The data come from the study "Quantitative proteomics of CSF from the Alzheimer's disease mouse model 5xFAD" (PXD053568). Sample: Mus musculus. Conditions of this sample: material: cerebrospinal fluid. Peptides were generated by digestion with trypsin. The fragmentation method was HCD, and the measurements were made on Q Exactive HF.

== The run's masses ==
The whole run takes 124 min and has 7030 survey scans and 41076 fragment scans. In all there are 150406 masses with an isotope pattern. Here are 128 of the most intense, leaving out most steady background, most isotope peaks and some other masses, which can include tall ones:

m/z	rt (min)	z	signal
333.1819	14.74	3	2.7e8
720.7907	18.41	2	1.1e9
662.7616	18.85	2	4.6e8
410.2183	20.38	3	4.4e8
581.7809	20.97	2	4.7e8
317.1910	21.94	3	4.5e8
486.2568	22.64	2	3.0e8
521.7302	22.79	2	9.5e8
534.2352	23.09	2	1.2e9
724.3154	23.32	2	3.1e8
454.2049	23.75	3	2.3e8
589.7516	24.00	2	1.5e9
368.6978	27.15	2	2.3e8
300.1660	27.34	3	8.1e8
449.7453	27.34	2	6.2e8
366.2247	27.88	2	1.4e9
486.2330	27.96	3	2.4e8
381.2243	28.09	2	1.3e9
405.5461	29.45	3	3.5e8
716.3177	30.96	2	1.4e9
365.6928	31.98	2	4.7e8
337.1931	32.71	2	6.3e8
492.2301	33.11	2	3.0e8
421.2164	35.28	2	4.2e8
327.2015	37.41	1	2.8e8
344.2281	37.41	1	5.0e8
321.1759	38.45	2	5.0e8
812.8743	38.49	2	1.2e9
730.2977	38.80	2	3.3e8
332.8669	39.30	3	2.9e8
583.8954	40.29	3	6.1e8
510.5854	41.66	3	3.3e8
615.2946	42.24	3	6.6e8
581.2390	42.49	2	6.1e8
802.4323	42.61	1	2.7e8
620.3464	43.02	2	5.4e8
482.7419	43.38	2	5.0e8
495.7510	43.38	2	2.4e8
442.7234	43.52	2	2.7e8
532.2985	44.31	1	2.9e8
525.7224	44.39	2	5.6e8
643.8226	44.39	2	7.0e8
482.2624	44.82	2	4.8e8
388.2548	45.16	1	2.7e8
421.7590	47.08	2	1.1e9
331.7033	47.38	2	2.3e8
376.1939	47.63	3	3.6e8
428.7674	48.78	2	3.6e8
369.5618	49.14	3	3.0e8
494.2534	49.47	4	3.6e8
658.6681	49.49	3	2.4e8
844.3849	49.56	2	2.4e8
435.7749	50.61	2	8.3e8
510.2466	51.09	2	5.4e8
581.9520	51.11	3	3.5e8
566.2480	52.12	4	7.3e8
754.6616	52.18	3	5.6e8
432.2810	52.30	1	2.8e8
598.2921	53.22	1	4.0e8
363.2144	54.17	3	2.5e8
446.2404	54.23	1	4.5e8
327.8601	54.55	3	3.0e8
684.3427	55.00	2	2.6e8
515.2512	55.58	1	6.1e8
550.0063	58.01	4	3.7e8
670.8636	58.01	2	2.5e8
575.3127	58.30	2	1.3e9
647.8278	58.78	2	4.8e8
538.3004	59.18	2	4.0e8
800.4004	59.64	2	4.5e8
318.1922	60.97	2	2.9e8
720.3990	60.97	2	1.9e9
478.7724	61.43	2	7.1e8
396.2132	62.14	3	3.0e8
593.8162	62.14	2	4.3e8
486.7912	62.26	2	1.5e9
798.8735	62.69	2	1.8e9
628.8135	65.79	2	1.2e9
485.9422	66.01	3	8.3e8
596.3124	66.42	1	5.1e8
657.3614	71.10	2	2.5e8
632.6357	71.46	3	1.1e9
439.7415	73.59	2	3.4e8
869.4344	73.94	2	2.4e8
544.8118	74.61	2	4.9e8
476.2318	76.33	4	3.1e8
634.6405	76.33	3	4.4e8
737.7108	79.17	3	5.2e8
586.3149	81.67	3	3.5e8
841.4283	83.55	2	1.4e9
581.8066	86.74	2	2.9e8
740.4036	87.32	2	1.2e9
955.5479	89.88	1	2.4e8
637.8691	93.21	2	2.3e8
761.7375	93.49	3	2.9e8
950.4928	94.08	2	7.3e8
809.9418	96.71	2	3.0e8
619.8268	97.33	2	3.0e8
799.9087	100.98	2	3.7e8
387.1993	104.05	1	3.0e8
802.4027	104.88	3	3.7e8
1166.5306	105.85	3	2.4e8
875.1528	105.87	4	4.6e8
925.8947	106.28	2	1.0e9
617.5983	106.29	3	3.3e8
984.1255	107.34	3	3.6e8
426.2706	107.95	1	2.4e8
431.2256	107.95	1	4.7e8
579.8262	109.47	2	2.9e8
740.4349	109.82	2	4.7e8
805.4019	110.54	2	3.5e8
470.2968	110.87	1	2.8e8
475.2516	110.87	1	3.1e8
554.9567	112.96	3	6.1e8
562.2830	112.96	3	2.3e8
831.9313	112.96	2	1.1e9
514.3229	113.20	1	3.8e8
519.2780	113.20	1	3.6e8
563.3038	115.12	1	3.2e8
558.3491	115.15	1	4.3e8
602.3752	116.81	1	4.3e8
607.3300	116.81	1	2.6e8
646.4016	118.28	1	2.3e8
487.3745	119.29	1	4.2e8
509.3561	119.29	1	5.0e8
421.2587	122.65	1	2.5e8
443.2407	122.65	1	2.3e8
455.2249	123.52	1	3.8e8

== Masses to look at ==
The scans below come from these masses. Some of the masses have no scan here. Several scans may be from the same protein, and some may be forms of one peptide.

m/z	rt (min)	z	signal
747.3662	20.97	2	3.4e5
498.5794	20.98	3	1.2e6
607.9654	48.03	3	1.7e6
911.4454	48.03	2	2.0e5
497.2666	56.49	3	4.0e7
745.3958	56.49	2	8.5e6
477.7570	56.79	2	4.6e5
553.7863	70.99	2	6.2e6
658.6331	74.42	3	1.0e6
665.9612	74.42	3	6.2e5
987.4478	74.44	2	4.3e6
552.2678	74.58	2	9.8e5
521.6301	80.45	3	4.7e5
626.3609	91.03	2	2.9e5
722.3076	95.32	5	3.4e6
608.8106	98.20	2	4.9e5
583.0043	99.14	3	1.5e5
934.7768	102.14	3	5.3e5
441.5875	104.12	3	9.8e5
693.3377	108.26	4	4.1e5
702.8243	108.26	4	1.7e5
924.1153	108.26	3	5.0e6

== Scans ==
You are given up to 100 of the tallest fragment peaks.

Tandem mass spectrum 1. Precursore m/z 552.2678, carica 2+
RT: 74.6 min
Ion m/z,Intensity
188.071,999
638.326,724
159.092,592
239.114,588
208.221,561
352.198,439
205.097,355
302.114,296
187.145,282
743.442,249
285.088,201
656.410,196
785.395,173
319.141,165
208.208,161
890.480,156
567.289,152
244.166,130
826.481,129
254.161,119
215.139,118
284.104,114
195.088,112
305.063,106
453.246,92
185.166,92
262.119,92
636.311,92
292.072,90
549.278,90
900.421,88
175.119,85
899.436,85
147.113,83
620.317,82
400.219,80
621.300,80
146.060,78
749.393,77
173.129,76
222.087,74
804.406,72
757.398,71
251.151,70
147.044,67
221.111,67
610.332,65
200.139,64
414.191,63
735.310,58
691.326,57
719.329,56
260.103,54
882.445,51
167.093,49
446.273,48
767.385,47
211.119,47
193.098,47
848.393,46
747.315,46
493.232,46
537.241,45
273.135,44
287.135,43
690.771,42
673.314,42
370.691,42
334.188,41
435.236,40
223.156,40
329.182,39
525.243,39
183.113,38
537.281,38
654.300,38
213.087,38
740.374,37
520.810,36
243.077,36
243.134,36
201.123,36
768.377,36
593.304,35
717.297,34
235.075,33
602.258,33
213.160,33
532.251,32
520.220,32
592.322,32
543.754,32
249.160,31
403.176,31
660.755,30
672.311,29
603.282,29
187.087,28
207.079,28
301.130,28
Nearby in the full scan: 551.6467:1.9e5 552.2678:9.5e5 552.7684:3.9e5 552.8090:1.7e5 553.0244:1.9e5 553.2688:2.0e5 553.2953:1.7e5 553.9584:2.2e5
Potential peptides: {"THITNAFNW": "99%"}
Labelled peaks: 159.09 -> immonium W, 187.09 -> y1-H2O, 205.10 -> y1, 211.12 -> a2, 239.11 -> b2, 287.14 -> internal TNA, 301.13 -> y2-H2O, 302.11 -> y2-NH3, 319.14 -> y2, 329.18 -> internal ITN, 334.19 -> b3-H2O, 352.20 -> b3, 400.22 -> internal ITNA, 435.24 -> b4-H2O, 453.25 -> b4, 493.23 -> y8-NH3++, 520.22 -> y4-NH3, 537.24 -> y4, 543.75 -> p-NH3++, 549.28 -> b5-H2O, 567.29 -> b5, 610.33 -> a6, 620.32 -> b6-H2O, 621.30 -> b6-NH3, 638.33 -> b6, 735.31 -> y6-NH3, 757.40 -> a7, 767.39 -> b7-H2O, 785.40 -> b7, 848.39 -> y7-NH3, 899.44 -> b8

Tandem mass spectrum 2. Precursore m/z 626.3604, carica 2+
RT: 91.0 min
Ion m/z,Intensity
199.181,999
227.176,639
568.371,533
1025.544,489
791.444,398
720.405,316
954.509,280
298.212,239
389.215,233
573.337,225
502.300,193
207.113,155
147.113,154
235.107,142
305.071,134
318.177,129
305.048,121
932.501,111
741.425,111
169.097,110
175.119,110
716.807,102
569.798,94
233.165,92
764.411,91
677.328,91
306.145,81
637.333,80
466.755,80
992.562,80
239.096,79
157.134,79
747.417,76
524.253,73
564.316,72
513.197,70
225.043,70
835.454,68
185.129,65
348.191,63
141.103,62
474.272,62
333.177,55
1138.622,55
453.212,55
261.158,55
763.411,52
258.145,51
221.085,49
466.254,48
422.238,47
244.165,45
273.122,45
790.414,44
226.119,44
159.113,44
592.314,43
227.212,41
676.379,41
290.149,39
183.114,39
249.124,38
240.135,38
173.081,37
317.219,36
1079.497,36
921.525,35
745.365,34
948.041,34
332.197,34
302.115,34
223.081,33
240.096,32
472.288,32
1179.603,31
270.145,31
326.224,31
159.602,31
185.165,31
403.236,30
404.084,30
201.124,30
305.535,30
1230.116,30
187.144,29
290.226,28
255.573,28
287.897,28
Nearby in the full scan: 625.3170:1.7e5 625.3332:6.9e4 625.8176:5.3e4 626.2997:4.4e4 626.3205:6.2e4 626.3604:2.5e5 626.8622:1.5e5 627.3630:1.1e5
Potential peptides: {"LLAYAFALAGNK": "99%"}
Labelled peaks: 147.11 -> y1, 157.13 -> internal LA-CO, 185.13 -> internal LA, 199.18 -> a2, 207.11 -> internal AY-CO, 227.18 -> b2, 235.11 -> internal AY, 261.16 -> y2, 290.15 -> internal AFA, 298.21 -> b3, 306.15 -> internal AYA, 318.18 -> y3, 332.20 -> internal FAL, 348.19 -> internal LAY, 389.22 -> y4, 403.24 -> internal AFAL, 453.21 -> internal AYAF, 502.30 -> y5, 573.34 -> y6, 720.41 -> y7, 791.44 -> y8, 954.51 -> y9, 1025.54 -> y10, 1138.62 -> y11

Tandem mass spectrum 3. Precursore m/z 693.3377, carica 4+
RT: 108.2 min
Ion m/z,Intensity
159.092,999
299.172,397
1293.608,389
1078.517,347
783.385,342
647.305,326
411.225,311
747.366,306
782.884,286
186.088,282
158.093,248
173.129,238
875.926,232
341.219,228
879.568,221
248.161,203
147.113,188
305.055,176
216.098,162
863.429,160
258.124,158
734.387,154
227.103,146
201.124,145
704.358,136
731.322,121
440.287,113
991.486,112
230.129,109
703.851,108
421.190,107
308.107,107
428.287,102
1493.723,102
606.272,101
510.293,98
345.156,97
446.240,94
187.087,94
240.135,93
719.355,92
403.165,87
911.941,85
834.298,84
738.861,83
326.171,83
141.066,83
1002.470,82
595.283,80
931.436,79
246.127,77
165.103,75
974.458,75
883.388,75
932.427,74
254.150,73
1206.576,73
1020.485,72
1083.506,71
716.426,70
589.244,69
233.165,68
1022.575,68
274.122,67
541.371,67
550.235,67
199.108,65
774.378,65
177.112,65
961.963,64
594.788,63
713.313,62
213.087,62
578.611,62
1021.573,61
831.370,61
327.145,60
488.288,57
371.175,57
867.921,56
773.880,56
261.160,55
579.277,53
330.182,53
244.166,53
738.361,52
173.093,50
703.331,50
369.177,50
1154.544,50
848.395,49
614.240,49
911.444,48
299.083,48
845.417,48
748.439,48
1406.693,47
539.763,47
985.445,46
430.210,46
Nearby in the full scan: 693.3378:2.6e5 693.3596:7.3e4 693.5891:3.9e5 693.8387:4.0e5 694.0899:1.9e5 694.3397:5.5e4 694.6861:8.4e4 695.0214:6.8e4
Potential peptides: {"NALFC[Carbamidomethyl]LETAWASISQSQESHVYTK": "99%"}
Labelled peaks: 147.11 -> y1, 158.09 -> a2, 159.09 -> immonium W, 173.09 -> internal TA, 173.13 -> internal SI-CO, 186.09 -> b2, 201.12 -> internal SI, 216.10 -> internal SQ, 230.13 -> internal AW-CO, 233.17 -> internal LF-CO, 246.13 -> internal C[Carbamidomethyl]L-CO, 248.16 -> y2, 258.12 -> internal AW, 261.16 -> internal LF, 274.12 -> internal C[Carbamidomethyl]L, 299.17 -> b3, 308.11 -> internal FC[Carbamidomethyl], 327.15 -> internal WAS-H2O, 345.16 -> internal WAS, 403.17 -> internal C[Carbamidomethyl]LE, 411.23 -> y3, 421.19 -> internal LFC[Carbamidomethyl], 430.21 -> internal TAWA, 446.24 -> b4, 510.29 -> y4, 539.76 -> y9++, 550.24 -> internal FC[Carbamidomethyl]LE, 589.24 -> b5-NH3, 594.79 -> y10-H2O++, 595.28 -> y10-NH3++, 606.27 -> b5, 647.31 -> y11++, 703.85 -> y12++, 704.36 -> y12++ iso1, 719.36 -> b6, 734.39 -> y6, 738.36 -> y13-H2O++, 738.86 -> y13-H2O++ iso1, 747.37 -> y13++, 773.88 -> y14-H2O++, 774.38 -> y14-NH3++, 782.88 -> y14++, 783.39 -> y14++ iso1, 831.37 -> b7-NH3, 845.42 -> y7-H2O, 848.40 -> b7, 863.43 -> y7, 875.93 -> y15++, 911.44 -> y16++, 911.94 -> y16++ iso1, 931.44 -> b8-H2O, 932.43 -> b8-NH3, 961.96 -> y17++, 974.46 -> y8-NH3, 991.49 -> y8, 1002.47 -> b9-H2O, 1020.49 -> b9, 1078.52 -> y9, 1293.61 -> y11, 1406.69 -> y12, 1493.72 -> y13

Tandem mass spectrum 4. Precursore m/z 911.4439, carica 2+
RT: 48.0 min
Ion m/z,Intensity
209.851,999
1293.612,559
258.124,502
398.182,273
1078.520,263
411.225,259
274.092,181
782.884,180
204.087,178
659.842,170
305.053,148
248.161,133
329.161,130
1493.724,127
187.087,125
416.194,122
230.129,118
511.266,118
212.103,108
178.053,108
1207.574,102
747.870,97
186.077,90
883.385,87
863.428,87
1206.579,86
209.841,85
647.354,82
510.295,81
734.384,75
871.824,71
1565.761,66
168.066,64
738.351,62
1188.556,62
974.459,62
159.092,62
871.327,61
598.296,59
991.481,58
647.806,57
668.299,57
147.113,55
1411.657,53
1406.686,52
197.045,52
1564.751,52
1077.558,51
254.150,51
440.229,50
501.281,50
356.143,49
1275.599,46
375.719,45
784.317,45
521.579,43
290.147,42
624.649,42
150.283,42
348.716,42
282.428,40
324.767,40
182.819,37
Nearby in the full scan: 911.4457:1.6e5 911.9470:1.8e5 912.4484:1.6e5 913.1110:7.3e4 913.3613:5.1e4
Relative to scan 3, this peptide measures about 948.45 Da lighter. The peaks in common include that scan's y6, y7, y8, y9, y11, y12, y13 and y14++.
Potential peptides: {"AWASISQSQESHVYTK": "99%"}
Labelled peaks: 147.11 -> y1, 159.09 -> immonium W, 230.13 -> a2, 248.16 -> y2, 258.12 -> b2, 329.16 -> b3, 398.18 -> b4-H2O, 411.23 -> y3, 416.19 -> b4, 510.30 -> y4, 511.27 -> b5-H2O, 598.30 -> b6-H2O, 647.35 -> y5, 734.38 -> y6, 782.88 -> y14++, 863.43 -> y7, 974.46 -> y8-NH3, 991.48 -> y8, 1078.52 -> y9, 1188.56 -> y10-H2O, 1206.58 -> y10, 1207.57 -> y10 iso1, 1275.60 -> y11-H2O, 1293.61 -> y11, 1406.69 -> y12, 1411.66 -> b13, 1493.72 -> y13, 1564.75 -> y14, 1565.76 -> y14 iso1

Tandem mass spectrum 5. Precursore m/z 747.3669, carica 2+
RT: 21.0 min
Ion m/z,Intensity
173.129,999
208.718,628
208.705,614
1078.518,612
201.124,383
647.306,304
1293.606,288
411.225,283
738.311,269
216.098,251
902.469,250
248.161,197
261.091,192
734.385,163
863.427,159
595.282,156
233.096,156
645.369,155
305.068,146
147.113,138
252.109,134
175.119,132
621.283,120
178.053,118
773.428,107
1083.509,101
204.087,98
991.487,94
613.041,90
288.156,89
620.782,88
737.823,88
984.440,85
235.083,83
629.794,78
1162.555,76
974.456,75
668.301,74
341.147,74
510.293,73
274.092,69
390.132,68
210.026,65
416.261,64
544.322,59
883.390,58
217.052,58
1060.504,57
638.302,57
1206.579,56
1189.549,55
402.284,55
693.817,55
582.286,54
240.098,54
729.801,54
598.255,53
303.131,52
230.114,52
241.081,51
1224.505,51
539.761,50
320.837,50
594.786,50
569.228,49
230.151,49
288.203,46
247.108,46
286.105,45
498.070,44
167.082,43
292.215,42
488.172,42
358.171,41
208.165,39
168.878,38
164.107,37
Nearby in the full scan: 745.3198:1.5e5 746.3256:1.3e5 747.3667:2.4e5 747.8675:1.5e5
Against scan 4, this peptide measures about 328.15 Da lighter. The peaks in common include that scan's y3, y4, y6, y7, y8, y9, y10 and y11. Moved by the same mass: that scan's b13 to 1083.51 (b10 here).
Potential peptides: {"SISQSQESHVYTK": "99%"}
Labelled peaks: 147.11 -> y1, 173.13 -> a2, 201.12 -> b2, 216.10 -> internal SQ, 230.15 -> y2-H2O, 248.16 -> y2, 288.16 -> b3, 303.13 -> internal SQS, 411.23 -> y3, 510.29 -> y4, 539.76 -> y9++, 594.79 -> y10-H2O++, 595.28 -> y10-NH3++, 638.30 -> y11-H2O++, 647.31 -> y11++, 734.39 -> y6, 863.43 -> y7, 974.46 -> y8-NH3, 984.44 -> b9, 991.49 -> y8, 1060.50 -> y9-H2O, 1078.52 -> y9, 1083.51 -> b10, 1189.55 -> y10-NH3, 1206.58 -> y10, 1293.61 -> y11

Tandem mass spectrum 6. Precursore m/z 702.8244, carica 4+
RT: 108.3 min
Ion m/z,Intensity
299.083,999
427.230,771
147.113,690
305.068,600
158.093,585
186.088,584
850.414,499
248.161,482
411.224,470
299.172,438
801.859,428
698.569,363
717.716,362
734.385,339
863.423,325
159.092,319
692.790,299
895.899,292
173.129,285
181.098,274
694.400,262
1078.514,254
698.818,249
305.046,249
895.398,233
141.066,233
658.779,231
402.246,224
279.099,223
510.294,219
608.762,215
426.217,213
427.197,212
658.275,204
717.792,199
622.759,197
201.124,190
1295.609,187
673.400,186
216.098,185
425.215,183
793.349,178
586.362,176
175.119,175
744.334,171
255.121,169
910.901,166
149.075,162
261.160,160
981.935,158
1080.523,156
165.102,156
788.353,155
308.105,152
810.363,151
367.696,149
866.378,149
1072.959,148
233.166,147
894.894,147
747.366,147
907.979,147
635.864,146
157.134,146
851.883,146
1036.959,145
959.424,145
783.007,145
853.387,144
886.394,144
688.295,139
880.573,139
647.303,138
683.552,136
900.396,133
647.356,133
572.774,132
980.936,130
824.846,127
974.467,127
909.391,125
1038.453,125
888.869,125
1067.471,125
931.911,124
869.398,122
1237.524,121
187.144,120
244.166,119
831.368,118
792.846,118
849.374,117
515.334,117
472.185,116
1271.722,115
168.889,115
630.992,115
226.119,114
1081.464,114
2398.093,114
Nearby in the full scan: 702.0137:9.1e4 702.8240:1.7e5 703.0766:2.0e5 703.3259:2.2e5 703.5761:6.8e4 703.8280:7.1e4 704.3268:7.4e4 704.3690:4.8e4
Potential peptides: none found

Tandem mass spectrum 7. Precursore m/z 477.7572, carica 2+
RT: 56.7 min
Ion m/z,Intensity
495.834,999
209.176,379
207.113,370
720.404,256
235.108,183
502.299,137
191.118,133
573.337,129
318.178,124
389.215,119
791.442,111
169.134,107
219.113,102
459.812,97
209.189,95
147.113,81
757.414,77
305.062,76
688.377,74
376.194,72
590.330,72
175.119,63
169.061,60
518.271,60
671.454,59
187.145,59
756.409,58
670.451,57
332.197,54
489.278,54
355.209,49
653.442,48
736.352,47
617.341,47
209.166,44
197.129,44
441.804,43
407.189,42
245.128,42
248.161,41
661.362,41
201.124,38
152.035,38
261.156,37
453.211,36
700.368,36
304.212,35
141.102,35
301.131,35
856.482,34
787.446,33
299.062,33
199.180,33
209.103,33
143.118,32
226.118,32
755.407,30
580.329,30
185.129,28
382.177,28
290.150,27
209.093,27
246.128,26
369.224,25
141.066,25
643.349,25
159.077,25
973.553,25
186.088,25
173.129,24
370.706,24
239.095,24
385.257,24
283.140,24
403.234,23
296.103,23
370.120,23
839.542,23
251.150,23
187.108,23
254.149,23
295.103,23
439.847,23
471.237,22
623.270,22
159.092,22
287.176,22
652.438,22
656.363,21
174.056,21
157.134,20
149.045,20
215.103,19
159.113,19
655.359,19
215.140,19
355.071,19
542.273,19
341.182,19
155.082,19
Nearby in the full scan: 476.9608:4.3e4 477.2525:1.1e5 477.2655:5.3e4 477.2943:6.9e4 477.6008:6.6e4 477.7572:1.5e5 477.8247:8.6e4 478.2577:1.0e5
Relative to scan 2, the neutral mass is about 297.21 Da lighter. The peaks in common include scan 2's y1, y2, y3, y4, y5, y6, y7 and y8.
Potential peptides: {"YAFALAGNK": "99%"}
Labelled peaks: 147.11 -> y1, 207.11 -> a2, 235.11 -> b2, 261.16 -> y2, 290.15 -> internal AFA, 318.18 -> y3, 332.20 -> internal FAL, 382.18 -> b3, 389.22 -> y4, 403.23 -> internal AFAL, 453.21 -> b4, 502.30 -> y5, 573.34 -> y6, 720.40 -> y7, 791.44 -> y8

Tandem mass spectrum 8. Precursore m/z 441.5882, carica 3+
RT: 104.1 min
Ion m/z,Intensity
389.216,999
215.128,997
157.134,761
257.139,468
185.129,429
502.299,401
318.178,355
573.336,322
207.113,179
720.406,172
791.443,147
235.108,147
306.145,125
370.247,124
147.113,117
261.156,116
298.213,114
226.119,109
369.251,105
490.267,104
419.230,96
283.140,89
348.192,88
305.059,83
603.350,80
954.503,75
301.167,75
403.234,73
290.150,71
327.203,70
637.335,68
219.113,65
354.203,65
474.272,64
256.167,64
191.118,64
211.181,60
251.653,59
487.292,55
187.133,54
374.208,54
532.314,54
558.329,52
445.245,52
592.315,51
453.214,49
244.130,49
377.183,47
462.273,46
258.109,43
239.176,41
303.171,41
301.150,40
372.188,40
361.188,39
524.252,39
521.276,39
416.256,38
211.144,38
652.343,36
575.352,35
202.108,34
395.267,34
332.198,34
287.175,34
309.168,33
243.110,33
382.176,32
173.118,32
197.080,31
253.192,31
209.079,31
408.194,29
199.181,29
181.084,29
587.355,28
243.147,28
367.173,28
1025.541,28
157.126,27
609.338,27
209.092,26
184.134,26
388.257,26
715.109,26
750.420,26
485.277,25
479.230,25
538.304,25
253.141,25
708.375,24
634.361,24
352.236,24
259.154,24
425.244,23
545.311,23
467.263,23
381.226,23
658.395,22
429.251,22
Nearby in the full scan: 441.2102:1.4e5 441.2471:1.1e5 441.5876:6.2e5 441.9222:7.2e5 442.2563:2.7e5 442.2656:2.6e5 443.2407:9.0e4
Against scan 2, the neutral mass is about 71.04 Da heavier. Shared peaks include that scan's y3, y4, y5, y6, y7, y8, y9 and y10. Moved by the same mass: that scan's b2 to 298.21 (b3 here), b3 to 369.25 (b4 here).
Potential peptides: {"ALLAYAFALAGNK": "99%"}
Labelled peaks: 147.11 -> y1, 157.13 -> a2, 185.13 -> b2, 191.12 -> internal AF-CO, 207.11 -> internal AY-CO, 219.11 -> internal AF, 235.11 -> internal AY, 243.11 -> internal AGN, 243.15 -> y2-H2O, 244.13 -> y2-NH3, 251.65 -> y5++, 256.17 -> internal ALA, 261.16 -> y2, 287.18 -> y6++, 290.15 -> internal AFA, 298.21 -> b3, 301.15 -> y3-NH3, 306.15 -> internal AYA, 318.18 -> y3, 332.20 -> internal FAL, 348.19 -> internal LAY, 369.25 -> b4, 372.19 -> y4-NH3, 382.18 -> internal YAF, 389.22 -> y4, 403.23 -> internal AFAL, 419.23 -> internal LAYA, 453.21 -> internal AYAF, 485.28 -> y5-NH3, 502.30 -> y5, 532.31 -> b5, 573.34 -> y6, 575.35 -> a6, 603.35 -> b6, 720.41 -> y7, 750.42 -> b7, 791.44 -> y8, 954.50 -> y9, 1025.54 -> y10

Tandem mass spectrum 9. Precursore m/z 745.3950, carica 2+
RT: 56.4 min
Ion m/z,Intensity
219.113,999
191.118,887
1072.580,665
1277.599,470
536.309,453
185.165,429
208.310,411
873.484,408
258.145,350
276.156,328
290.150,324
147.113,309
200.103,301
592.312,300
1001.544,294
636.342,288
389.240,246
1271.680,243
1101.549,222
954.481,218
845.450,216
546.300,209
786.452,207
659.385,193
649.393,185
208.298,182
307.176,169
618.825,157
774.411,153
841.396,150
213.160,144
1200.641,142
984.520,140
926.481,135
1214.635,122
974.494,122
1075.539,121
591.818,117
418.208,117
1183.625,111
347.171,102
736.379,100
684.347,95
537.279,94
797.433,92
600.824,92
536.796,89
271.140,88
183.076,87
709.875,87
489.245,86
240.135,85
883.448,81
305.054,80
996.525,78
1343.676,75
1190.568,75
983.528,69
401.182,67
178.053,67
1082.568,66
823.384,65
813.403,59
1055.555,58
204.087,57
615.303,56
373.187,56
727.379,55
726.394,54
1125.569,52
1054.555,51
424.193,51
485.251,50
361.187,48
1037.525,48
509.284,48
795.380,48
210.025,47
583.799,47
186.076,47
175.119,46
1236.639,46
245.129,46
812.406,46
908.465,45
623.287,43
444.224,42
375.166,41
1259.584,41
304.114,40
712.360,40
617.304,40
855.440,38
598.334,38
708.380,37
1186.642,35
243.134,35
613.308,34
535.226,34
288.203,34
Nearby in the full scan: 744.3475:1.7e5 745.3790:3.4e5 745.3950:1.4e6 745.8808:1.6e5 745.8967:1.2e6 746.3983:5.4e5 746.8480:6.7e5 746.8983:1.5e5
Potential peptides: {"AFAQAQSHIFIEK": "99%"}
Labelled peaks: 147.11 -> y1, 191.12 -> a2, 200.10 -> internal AQ, 219.11 -> b2, 243.13 -> internal IE, 258.15 -> y2-H2O, 271.14 -> internal AQA, 276.16 -> y2, 290.15 -> b3, 347.17 -> internal FAQ, 389.24 -> y3, 401.18 -> b4-NH3, 418.21 -> b4, 424.19 -> internal AQSH, 485.25 -> internal SHIF, 489.25 -> b5, 536.31 -> y4, 536.80 -> y9++, 591.82 -> y10-H2O++, 592.31 -> y10-NH3++, 600.82 -> y10++, 617.30 -> b6, 636.34 -> y11++, 649.39 -> y5, 709.88 -> y12++, 786.45 -> y6, 813.40 -> a8, 823.38 -> b8-H2O, 841.40 -> b8, 873.48 -> y7, 926.48 -> a9, 954.48 -> b9, 983.53 -> y8-H2O, 984.52 -> y8-NH3, 1001.54 -> y8, 1055.56 -> y9-NH3, 1072.58 -> y9, 1101.55 -> b10, 1186.64 -> a11, 1200.64 -> y10, 1214.64 -> b11, 1271.68 -> y11, 1343.68 -> b12

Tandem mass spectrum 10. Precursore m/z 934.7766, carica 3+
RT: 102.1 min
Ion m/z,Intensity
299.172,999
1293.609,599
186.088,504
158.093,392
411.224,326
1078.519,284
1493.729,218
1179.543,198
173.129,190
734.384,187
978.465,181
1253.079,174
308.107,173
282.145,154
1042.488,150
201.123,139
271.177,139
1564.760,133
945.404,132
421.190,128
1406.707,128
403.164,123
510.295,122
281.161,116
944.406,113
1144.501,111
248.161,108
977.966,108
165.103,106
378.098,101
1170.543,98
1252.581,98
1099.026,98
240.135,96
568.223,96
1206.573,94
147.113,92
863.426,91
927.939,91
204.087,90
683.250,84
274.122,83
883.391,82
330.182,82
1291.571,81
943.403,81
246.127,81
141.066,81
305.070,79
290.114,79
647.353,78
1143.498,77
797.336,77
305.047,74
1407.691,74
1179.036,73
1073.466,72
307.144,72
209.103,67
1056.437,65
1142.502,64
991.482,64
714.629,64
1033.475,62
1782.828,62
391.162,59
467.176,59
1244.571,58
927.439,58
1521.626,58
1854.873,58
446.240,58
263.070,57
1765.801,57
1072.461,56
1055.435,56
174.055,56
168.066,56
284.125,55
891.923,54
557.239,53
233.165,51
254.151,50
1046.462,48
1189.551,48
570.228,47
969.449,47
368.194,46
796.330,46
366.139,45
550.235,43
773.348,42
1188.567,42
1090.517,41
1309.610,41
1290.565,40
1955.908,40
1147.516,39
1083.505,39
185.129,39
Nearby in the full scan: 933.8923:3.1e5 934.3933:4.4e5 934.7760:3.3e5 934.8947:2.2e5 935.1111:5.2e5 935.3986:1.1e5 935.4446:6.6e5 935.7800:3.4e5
Against scan 3, this peptide measures about 31.99 Da heavier. Shared peaks include scan 3's y4, y6, y7, y8, y9, y11, y12 and y13. Moved by the same mass, divided by the ion's charge: scan 3's y15++ to 891.92, y16++ to 927.44, y17++ to 977.97.
Potential peptides: {"NALFC[Carbamidomethyl]LETAW[Dioxidation]ASISQSQESHVYTK": "90%"}
Labelled peaks: 147.11 -> y1, 158.09 -> a2, 173.13 -> internal SI-CO, 185.13 -> internal AL, 186.09 -> b2, 201.12 -> internal SI, 246.13 -> internal C[Carbamidomethyl]L-CO, 248.16 -> y2, 271.18 -> a3, 274.12 -> internal C[Carbamidomethyl]L, 281.16 -> b3-H2O, 282.15 -> b3-NH3, 290.11 -> internal AW[Dioxidation], 299.17 -> b3, 308.11 -> internal FC[Carbamidomethyl], 391.16 -> internal TAW[Dioxidation], 403.16 -> internal C[Carbamidomethyl]LE, 411.22 -> y3, 421.19 -> internal LFC[Carbamidomethyl], 446.24 -> b4, 510.30 -> y4, 550.24 -> internal FC[Carbamidomethyl]LE, 647.35 -> y5, 734.38 -> y6, 863.43 -> y7, 891.92 -> y15++, 927.44 -> y16++, 927.94 -> y16++ iso1, 969.45 -> y17-NH3++, 977.97 -> y17++, 978.47 -> y17++ iso1, 991.48 -> y8, 1033.48 -> y18-H2O++, 1042.49 -> y18++, 1078.52 -> y9, 1090.52 -> y19-NH3++, 1099.03 -> y19++, 1170.54 -> y20-NH3++, 1179.04 -> y20++, 1179.54 -> y20++ iso1, 1188.57 -> y10-H2O, 1189.55 -> y10-NH3, 1206.57 -> y10, 1252.58 -> y21++, 1253.08 -> y21++ iso1, 1291.57 -> b11-H2O, 1293.61 -> y11, 1406.71 -> y12, 1493.73 -> y13, 1564.76 -> y14, 1765.80 -> y15-NH3, 1782.83 -> y15

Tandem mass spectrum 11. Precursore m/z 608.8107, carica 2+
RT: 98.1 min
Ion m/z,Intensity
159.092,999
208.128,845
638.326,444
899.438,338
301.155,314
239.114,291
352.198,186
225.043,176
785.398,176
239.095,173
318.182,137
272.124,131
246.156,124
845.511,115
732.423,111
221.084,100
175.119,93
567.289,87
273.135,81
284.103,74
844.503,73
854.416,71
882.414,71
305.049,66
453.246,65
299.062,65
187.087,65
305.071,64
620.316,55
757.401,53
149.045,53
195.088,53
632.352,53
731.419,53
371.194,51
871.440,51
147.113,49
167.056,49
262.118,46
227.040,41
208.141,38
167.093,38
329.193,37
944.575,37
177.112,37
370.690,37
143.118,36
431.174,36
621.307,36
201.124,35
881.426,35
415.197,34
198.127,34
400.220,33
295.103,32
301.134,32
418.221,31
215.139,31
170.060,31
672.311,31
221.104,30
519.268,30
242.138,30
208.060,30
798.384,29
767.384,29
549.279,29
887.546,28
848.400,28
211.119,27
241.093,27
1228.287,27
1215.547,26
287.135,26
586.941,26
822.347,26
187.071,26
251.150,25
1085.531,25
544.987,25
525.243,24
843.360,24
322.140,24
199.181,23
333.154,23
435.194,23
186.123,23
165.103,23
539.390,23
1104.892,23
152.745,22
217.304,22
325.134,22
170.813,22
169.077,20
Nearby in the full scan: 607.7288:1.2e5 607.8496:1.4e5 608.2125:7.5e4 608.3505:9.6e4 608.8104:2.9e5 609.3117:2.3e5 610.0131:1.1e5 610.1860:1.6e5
Compared with scan 1, this peptide measures about 113.09 Da heavier. Shared peaks include scan 1's b2, b3, b4, b5, b6, b7 and b8. Moved by the same mass: that scan's y1 to 318.18 (y2 here).
Potential peptides: {"THITNAFNWL": "99%"}
Labelled peaks: 159.09 -> immonium W, 211.12 -> a2, 215.14 -> internal IT, 221.10 -> b2-H2O, 239.11 -> b2, 251.15 -> internal HI, 262.12 -> internal FN, 287.14 -> internal TNA, 318.18 -> y2, 333.15 -> internal NAF, 352.20 -> b3, 400.22 -> internal ITNA, 415.20 -> y3-NH3, 453.25 -> b4, 549.28 -> b5-H2O, 567.29 -> b5, 620.32 -> b6-H2O, 638.33 -> b6, 757.40 -> a7, 767.38 -> b7-H2O, 785.40 -> b7, 848.40 -> y7-NH3, 871.44 -> a8, 881.43 -> b8-H2O, 882.41 -> b8-NH3, 899.44 -> b8

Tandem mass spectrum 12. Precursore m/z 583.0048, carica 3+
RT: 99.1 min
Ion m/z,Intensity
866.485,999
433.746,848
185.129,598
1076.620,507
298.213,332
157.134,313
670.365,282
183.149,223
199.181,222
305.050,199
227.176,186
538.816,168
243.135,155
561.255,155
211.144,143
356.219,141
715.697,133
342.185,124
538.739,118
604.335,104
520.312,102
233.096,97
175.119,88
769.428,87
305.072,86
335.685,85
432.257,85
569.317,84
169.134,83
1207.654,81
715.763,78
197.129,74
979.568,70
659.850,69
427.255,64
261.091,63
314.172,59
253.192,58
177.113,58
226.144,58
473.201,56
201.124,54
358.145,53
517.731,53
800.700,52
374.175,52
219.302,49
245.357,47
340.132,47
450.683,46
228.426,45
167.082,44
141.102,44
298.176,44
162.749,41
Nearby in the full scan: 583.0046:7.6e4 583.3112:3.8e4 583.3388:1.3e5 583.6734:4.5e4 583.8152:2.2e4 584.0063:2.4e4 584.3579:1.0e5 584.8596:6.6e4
Potential peptides: {"IALLEMPLPVTHSAVR": "99%"}
Labelled peaks: 157.13 -> a2, 169.13 -> internal PV-CO, 175.12 -> y1, 183.15 -> internal PL-CO, 185.13 -> b2, 197.13 -> internal PV, 199.18 -> internal LL-CO, 201.12 -> internal VT, 211.14 -> internal PL, 227.18 -> internal LL, 233.10 -> internal EM-CO, 243.14 -> internal LE, 261.09 -> internal EM, 298.18 -> internal PVT, 298.21 -> b3, 335.69 -> y6++, 340.13 -> internal EMP-H2O, 342.19 -> internal MPL, 356.22 -> internal LLE, 358.15 -> internal EMP, 374.18 -> internal LEM, 427.26 -> internal ALLE, 432.26 -> y4, 433.75 -> y8++, 538.82 -> y10++, 569.32 -> y5, 604.34 -> y11++, 659.85 -> y12-H2O++, 670.37 -> y6, 769.43 -> y7, 866.49 -> y8, 979.57 -> y9, 1076.62 -> y10, 1207.65 -> y11

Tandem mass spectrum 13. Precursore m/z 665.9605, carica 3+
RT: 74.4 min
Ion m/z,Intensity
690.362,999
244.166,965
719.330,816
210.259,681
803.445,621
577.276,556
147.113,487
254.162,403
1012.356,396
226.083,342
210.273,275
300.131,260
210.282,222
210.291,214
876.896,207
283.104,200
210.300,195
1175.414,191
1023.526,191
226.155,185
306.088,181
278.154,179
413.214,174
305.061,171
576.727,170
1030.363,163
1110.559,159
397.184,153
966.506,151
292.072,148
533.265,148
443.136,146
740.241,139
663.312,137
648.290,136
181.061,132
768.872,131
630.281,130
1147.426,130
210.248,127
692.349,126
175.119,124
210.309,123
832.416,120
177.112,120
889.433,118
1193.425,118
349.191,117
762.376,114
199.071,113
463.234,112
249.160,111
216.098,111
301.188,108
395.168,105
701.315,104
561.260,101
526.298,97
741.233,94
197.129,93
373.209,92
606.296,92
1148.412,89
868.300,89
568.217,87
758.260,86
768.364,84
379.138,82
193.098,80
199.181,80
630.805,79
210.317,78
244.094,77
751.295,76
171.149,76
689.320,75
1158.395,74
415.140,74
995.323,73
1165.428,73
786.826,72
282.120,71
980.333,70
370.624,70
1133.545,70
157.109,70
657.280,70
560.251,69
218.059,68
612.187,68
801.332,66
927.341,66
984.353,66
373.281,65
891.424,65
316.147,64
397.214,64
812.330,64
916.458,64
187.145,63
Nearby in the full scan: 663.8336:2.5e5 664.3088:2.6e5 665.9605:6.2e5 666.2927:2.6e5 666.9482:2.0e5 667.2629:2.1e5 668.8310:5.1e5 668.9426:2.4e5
Potential peptides: unknown

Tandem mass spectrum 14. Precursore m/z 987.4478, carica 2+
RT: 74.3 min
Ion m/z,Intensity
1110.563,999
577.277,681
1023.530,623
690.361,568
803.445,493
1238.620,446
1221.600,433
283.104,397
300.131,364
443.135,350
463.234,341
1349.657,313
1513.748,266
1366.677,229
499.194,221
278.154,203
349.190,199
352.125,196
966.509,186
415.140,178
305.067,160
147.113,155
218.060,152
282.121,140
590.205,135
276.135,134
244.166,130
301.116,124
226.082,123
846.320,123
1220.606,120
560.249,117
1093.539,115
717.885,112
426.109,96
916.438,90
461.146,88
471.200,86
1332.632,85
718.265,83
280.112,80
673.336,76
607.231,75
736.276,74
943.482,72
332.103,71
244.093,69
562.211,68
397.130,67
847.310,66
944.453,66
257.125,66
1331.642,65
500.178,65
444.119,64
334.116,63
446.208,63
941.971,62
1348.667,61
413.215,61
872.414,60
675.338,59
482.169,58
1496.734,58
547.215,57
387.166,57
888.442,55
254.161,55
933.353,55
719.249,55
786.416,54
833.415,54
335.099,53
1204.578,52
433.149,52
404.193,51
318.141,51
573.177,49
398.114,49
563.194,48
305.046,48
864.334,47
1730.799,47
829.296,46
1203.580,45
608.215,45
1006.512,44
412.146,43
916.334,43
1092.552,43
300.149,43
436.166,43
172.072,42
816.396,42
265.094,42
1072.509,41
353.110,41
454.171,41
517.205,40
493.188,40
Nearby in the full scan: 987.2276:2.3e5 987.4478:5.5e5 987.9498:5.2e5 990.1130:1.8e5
Potential peptides: {"ENGC[Carbamidomethyl]FQQSGYLLNNAMK": "99%"}
Labelled peaks: 147.11 -> y1, 172.07 -> internal NG, 218.06 -> internal GC[Carbamidomethyl], 226.08 -> b2-H2O, 244.09 -> b2, 257.13 -> internal QQ, 276.14 -> internal FQ, 278.15 -> y2, 283.10 -> b3-H2O, 300.13 -> internal NNA, 301.12 -> b3, 332.10 -> internal NGC[Carbamidomethyl], 349.19 -> y3, 404.19 -> internal FQQ, 413.22 -> internal LNNA, 433.15 -> a4, 436.17 -> internal C[Carbamidomethyl]FQ, 443.14 -> b4-H2O, 444.12 -> b4-NH3, 446.21 -> y4-NH3, 461.15 -> b4, 463.23 -> y4, 493.19 -> internal GC[Carbamidomethyl]FQ, 560.25 -> y5-NH3, 577.28 -> y5, 590.21 -> b5-H2O, 608.22 -> b5, 673.34 -> y6-NH3, 690.36 -> y6, 718.27 -> b6-H2O, 719.25 -> b6-NH3, 736.28 -> b6, 786.42 -> y7-NH3, 803.45 -> y7, 846.32 -> b7-H2O, 847.31 -> b7-NH3, 864.33 -> b7, 933.35 -> b8-H2O, 966.51 -> y8, 1006.51 -> y9-NH3, 1023.53 -> y9, 1092.55 -> y10-H2O, 1093.54 -> y10-NH3, 1110.56 -> y10, 1220.61 -> y11-H2O, 1221.60 -> y11-NH3, 1238.62 -> y11, 1348.67 -> y12-H2O, 1349.66 -> y12-NH3, 1366.68 -> y12, 1496.73 -> y13-NH3, 1513.75 -> y13, 1730.80 -> y15

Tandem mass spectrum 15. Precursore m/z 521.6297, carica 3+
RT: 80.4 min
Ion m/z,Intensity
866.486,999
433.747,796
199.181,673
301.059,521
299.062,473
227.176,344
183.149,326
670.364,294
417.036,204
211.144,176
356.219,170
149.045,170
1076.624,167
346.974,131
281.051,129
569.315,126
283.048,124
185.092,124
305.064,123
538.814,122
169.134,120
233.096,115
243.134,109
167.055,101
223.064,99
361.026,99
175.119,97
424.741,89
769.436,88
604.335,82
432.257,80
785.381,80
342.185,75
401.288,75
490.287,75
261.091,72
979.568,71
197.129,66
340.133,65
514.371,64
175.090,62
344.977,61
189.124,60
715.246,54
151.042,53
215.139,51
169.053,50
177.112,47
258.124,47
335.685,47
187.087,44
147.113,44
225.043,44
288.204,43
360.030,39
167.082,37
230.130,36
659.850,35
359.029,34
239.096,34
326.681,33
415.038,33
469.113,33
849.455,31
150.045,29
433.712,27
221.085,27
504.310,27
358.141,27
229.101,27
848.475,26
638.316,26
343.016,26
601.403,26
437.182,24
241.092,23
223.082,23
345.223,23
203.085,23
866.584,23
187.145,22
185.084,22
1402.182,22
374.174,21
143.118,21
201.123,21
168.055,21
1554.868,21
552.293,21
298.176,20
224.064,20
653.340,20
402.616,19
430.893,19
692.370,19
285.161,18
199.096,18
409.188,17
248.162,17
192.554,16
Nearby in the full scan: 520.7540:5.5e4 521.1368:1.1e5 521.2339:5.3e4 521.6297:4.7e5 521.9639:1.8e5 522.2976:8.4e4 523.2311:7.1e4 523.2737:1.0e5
Relative to scan 12, the neutral mass is about 184.13 Da lighter. The peaks in common include that scan's y6++, y7, y8, y8++, y9, y10, y10++ and y11++.
Potential peptides: {"LLEMPLPVTHSAVR": "99%"}
Labelled peaks: 169.13 -> internal PV-CO, 175.12 -> y1, 183.15 -> internal PL-CO, 197.13 -> internal PV, 199.18 -> a2, 201.12 -> internal VT, 211.14 -> internal PL, 215.14 -> internal LE-CO, 227.18 -> b2, 229.10 -> internal MP, 233.10 -> internal EM-CO, 243.13 -> internal LE, 261.09 -> internal EM, 285.16 -> y5++, 298.18 -> internal PVT, 326.68 -> y6-H2O++, 335.69 -> y6++, 340.13 -> internal EMP-H2O, 342.19 -> internal MPL, 345.22 -> y3, 356.22 -> b3, 358.14 -> internal EMP, 374.17 -> internal LEM, 424.74 -> y8-H2O++, 432.26 -> y4, 433.75 -> y8++, 490.29 -> y9++, 538.81 -> y10++, 552.29 -> y5-NH3, 569.32 -> y5, 604.34 -> y11++, 653.34 -> y6-NH3, 659.85 -> y12-H2O++, 670.36 -> y6, 769.44 -> y7, 848.48 -> y8-H2O, 849.46 -> y8-NH3, 866.49 -> y8, 979.57 -> y9, 1076.62 -> y10

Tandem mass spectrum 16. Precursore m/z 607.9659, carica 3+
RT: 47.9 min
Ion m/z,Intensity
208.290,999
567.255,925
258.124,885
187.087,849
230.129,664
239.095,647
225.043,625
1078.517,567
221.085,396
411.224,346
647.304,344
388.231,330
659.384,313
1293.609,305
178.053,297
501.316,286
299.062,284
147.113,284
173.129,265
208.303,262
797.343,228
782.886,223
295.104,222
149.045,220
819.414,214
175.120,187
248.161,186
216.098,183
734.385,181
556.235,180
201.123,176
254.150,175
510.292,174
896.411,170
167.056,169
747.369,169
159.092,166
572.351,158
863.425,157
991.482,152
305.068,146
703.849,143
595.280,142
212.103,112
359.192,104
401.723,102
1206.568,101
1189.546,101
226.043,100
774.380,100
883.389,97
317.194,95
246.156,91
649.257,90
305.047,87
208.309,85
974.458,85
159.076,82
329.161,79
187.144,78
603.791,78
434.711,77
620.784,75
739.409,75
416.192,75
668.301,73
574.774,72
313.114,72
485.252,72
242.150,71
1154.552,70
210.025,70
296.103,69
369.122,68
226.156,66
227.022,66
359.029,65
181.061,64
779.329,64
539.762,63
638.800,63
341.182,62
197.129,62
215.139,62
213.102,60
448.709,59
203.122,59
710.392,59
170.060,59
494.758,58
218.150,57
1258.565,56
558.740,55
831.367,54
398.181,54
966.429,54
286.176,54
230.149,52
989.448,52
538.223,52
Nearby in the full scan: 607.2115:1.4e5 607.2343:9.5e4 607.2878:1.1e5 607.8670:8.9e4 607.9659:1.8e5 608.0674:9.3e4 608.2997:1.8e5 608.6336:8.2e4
Same neutral mass as scan 4, at another charge and at about the same time. Recurring here: scan 4's y4, y6, y7, y8, y9, y10, y11 and y14++.
Potential peptides: {"AWASISQSQESHVYTK": "99%"}
Labelled peaks: 147.11 -> y1, 159.09 -> immonium W, 230.13 -> a2, 230.15 -> y2-H2O, 248.16 -> y2, 258.12 -> b2, 329.16 -> b3, 359.19 -> internal ASIS, 398.18 -> b4-H2O, 411.22 -> y3, 416.19 -> b4, 510.29 -> y4, 539.76 -> y9++, 595.28 -> y10-NH3++, 603.79 -> y10++, 638.80 -> y11-NH3++, 647.30 -> y11++, 703.85 -> y12++, 734.39 -> y6, 747.37 -> y13++, 782.89 -> y14++, 863.43 -> y7, 974.46 -> y8-NH3, 991.48 -> y8, 1078.52 -> y9, 1189.55 -> y10-NH3, 1206.57 -> y10, 1293.61 -> y11

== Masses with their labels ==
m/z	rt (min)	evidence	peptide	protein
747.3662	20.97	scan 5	SISQSQESHVYTK	Pzp
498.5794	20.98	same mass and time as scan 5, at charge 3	SISQSQESHVYTK	Pzp
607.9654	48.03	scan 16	AWASISQSQESHVYTK	Pzp
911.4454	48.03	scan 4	AWASISQSQESHVYTK	Pzp
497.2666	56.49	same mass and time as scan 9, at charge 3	AFAQAQSHIFIEK	Pzp
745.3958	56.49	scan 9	AFAQAQSHIFIEK	Pzp
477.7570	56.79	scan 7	YAFALAGNK	Pzp
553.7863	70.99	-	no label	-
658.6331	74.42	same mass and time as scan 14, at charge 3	ENGC[Carbamidomethyl]FQQSGYLLNNAMK	Pzp
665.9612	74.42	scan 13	no label	-
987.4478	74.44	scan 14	ENGC[Carbamidomethyl]FQQSGYLLNNAMK	Pzp
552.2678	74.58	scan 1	THITNAFNW	Pzp
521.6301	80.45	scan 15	LLEMPLPVTHSAVR	Pzp
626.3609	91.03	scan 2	LLAYAFALAGNK	Pzp
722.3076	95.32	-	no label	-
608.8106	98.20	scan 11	THITNAFNWL	Pzp
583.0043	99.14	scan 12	IALLEMPLPVTHSAVR	Pzp
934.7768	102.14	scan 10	NALFC[Carbamidomethyl]LETAW[Dioxidation]ASISQSQESHVYTK	Pzp
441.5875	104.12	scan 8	ALLAYAFALAGNK	Pzp
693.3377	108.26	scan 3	NALFC[Carbamidomethyl]LETAWASISQSQESHVYTK	Pzp
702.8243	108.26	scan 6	no label	-
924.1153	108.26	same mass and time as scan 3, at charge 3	NALFC[Carbamidomethyl]LETAWASISQSQESHVYTK	Pzp

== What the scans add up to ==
- Scans 1, 2, 3, 4, 5, 7, 8, 9, 10, 11, 12, 14, 15 and 16: 12 peptides of Pregnancy zone protein (Pzp, Q61838). These scans cover residues 1061-1083, 1089-1105 and 1120-1172 of its 1495 residues.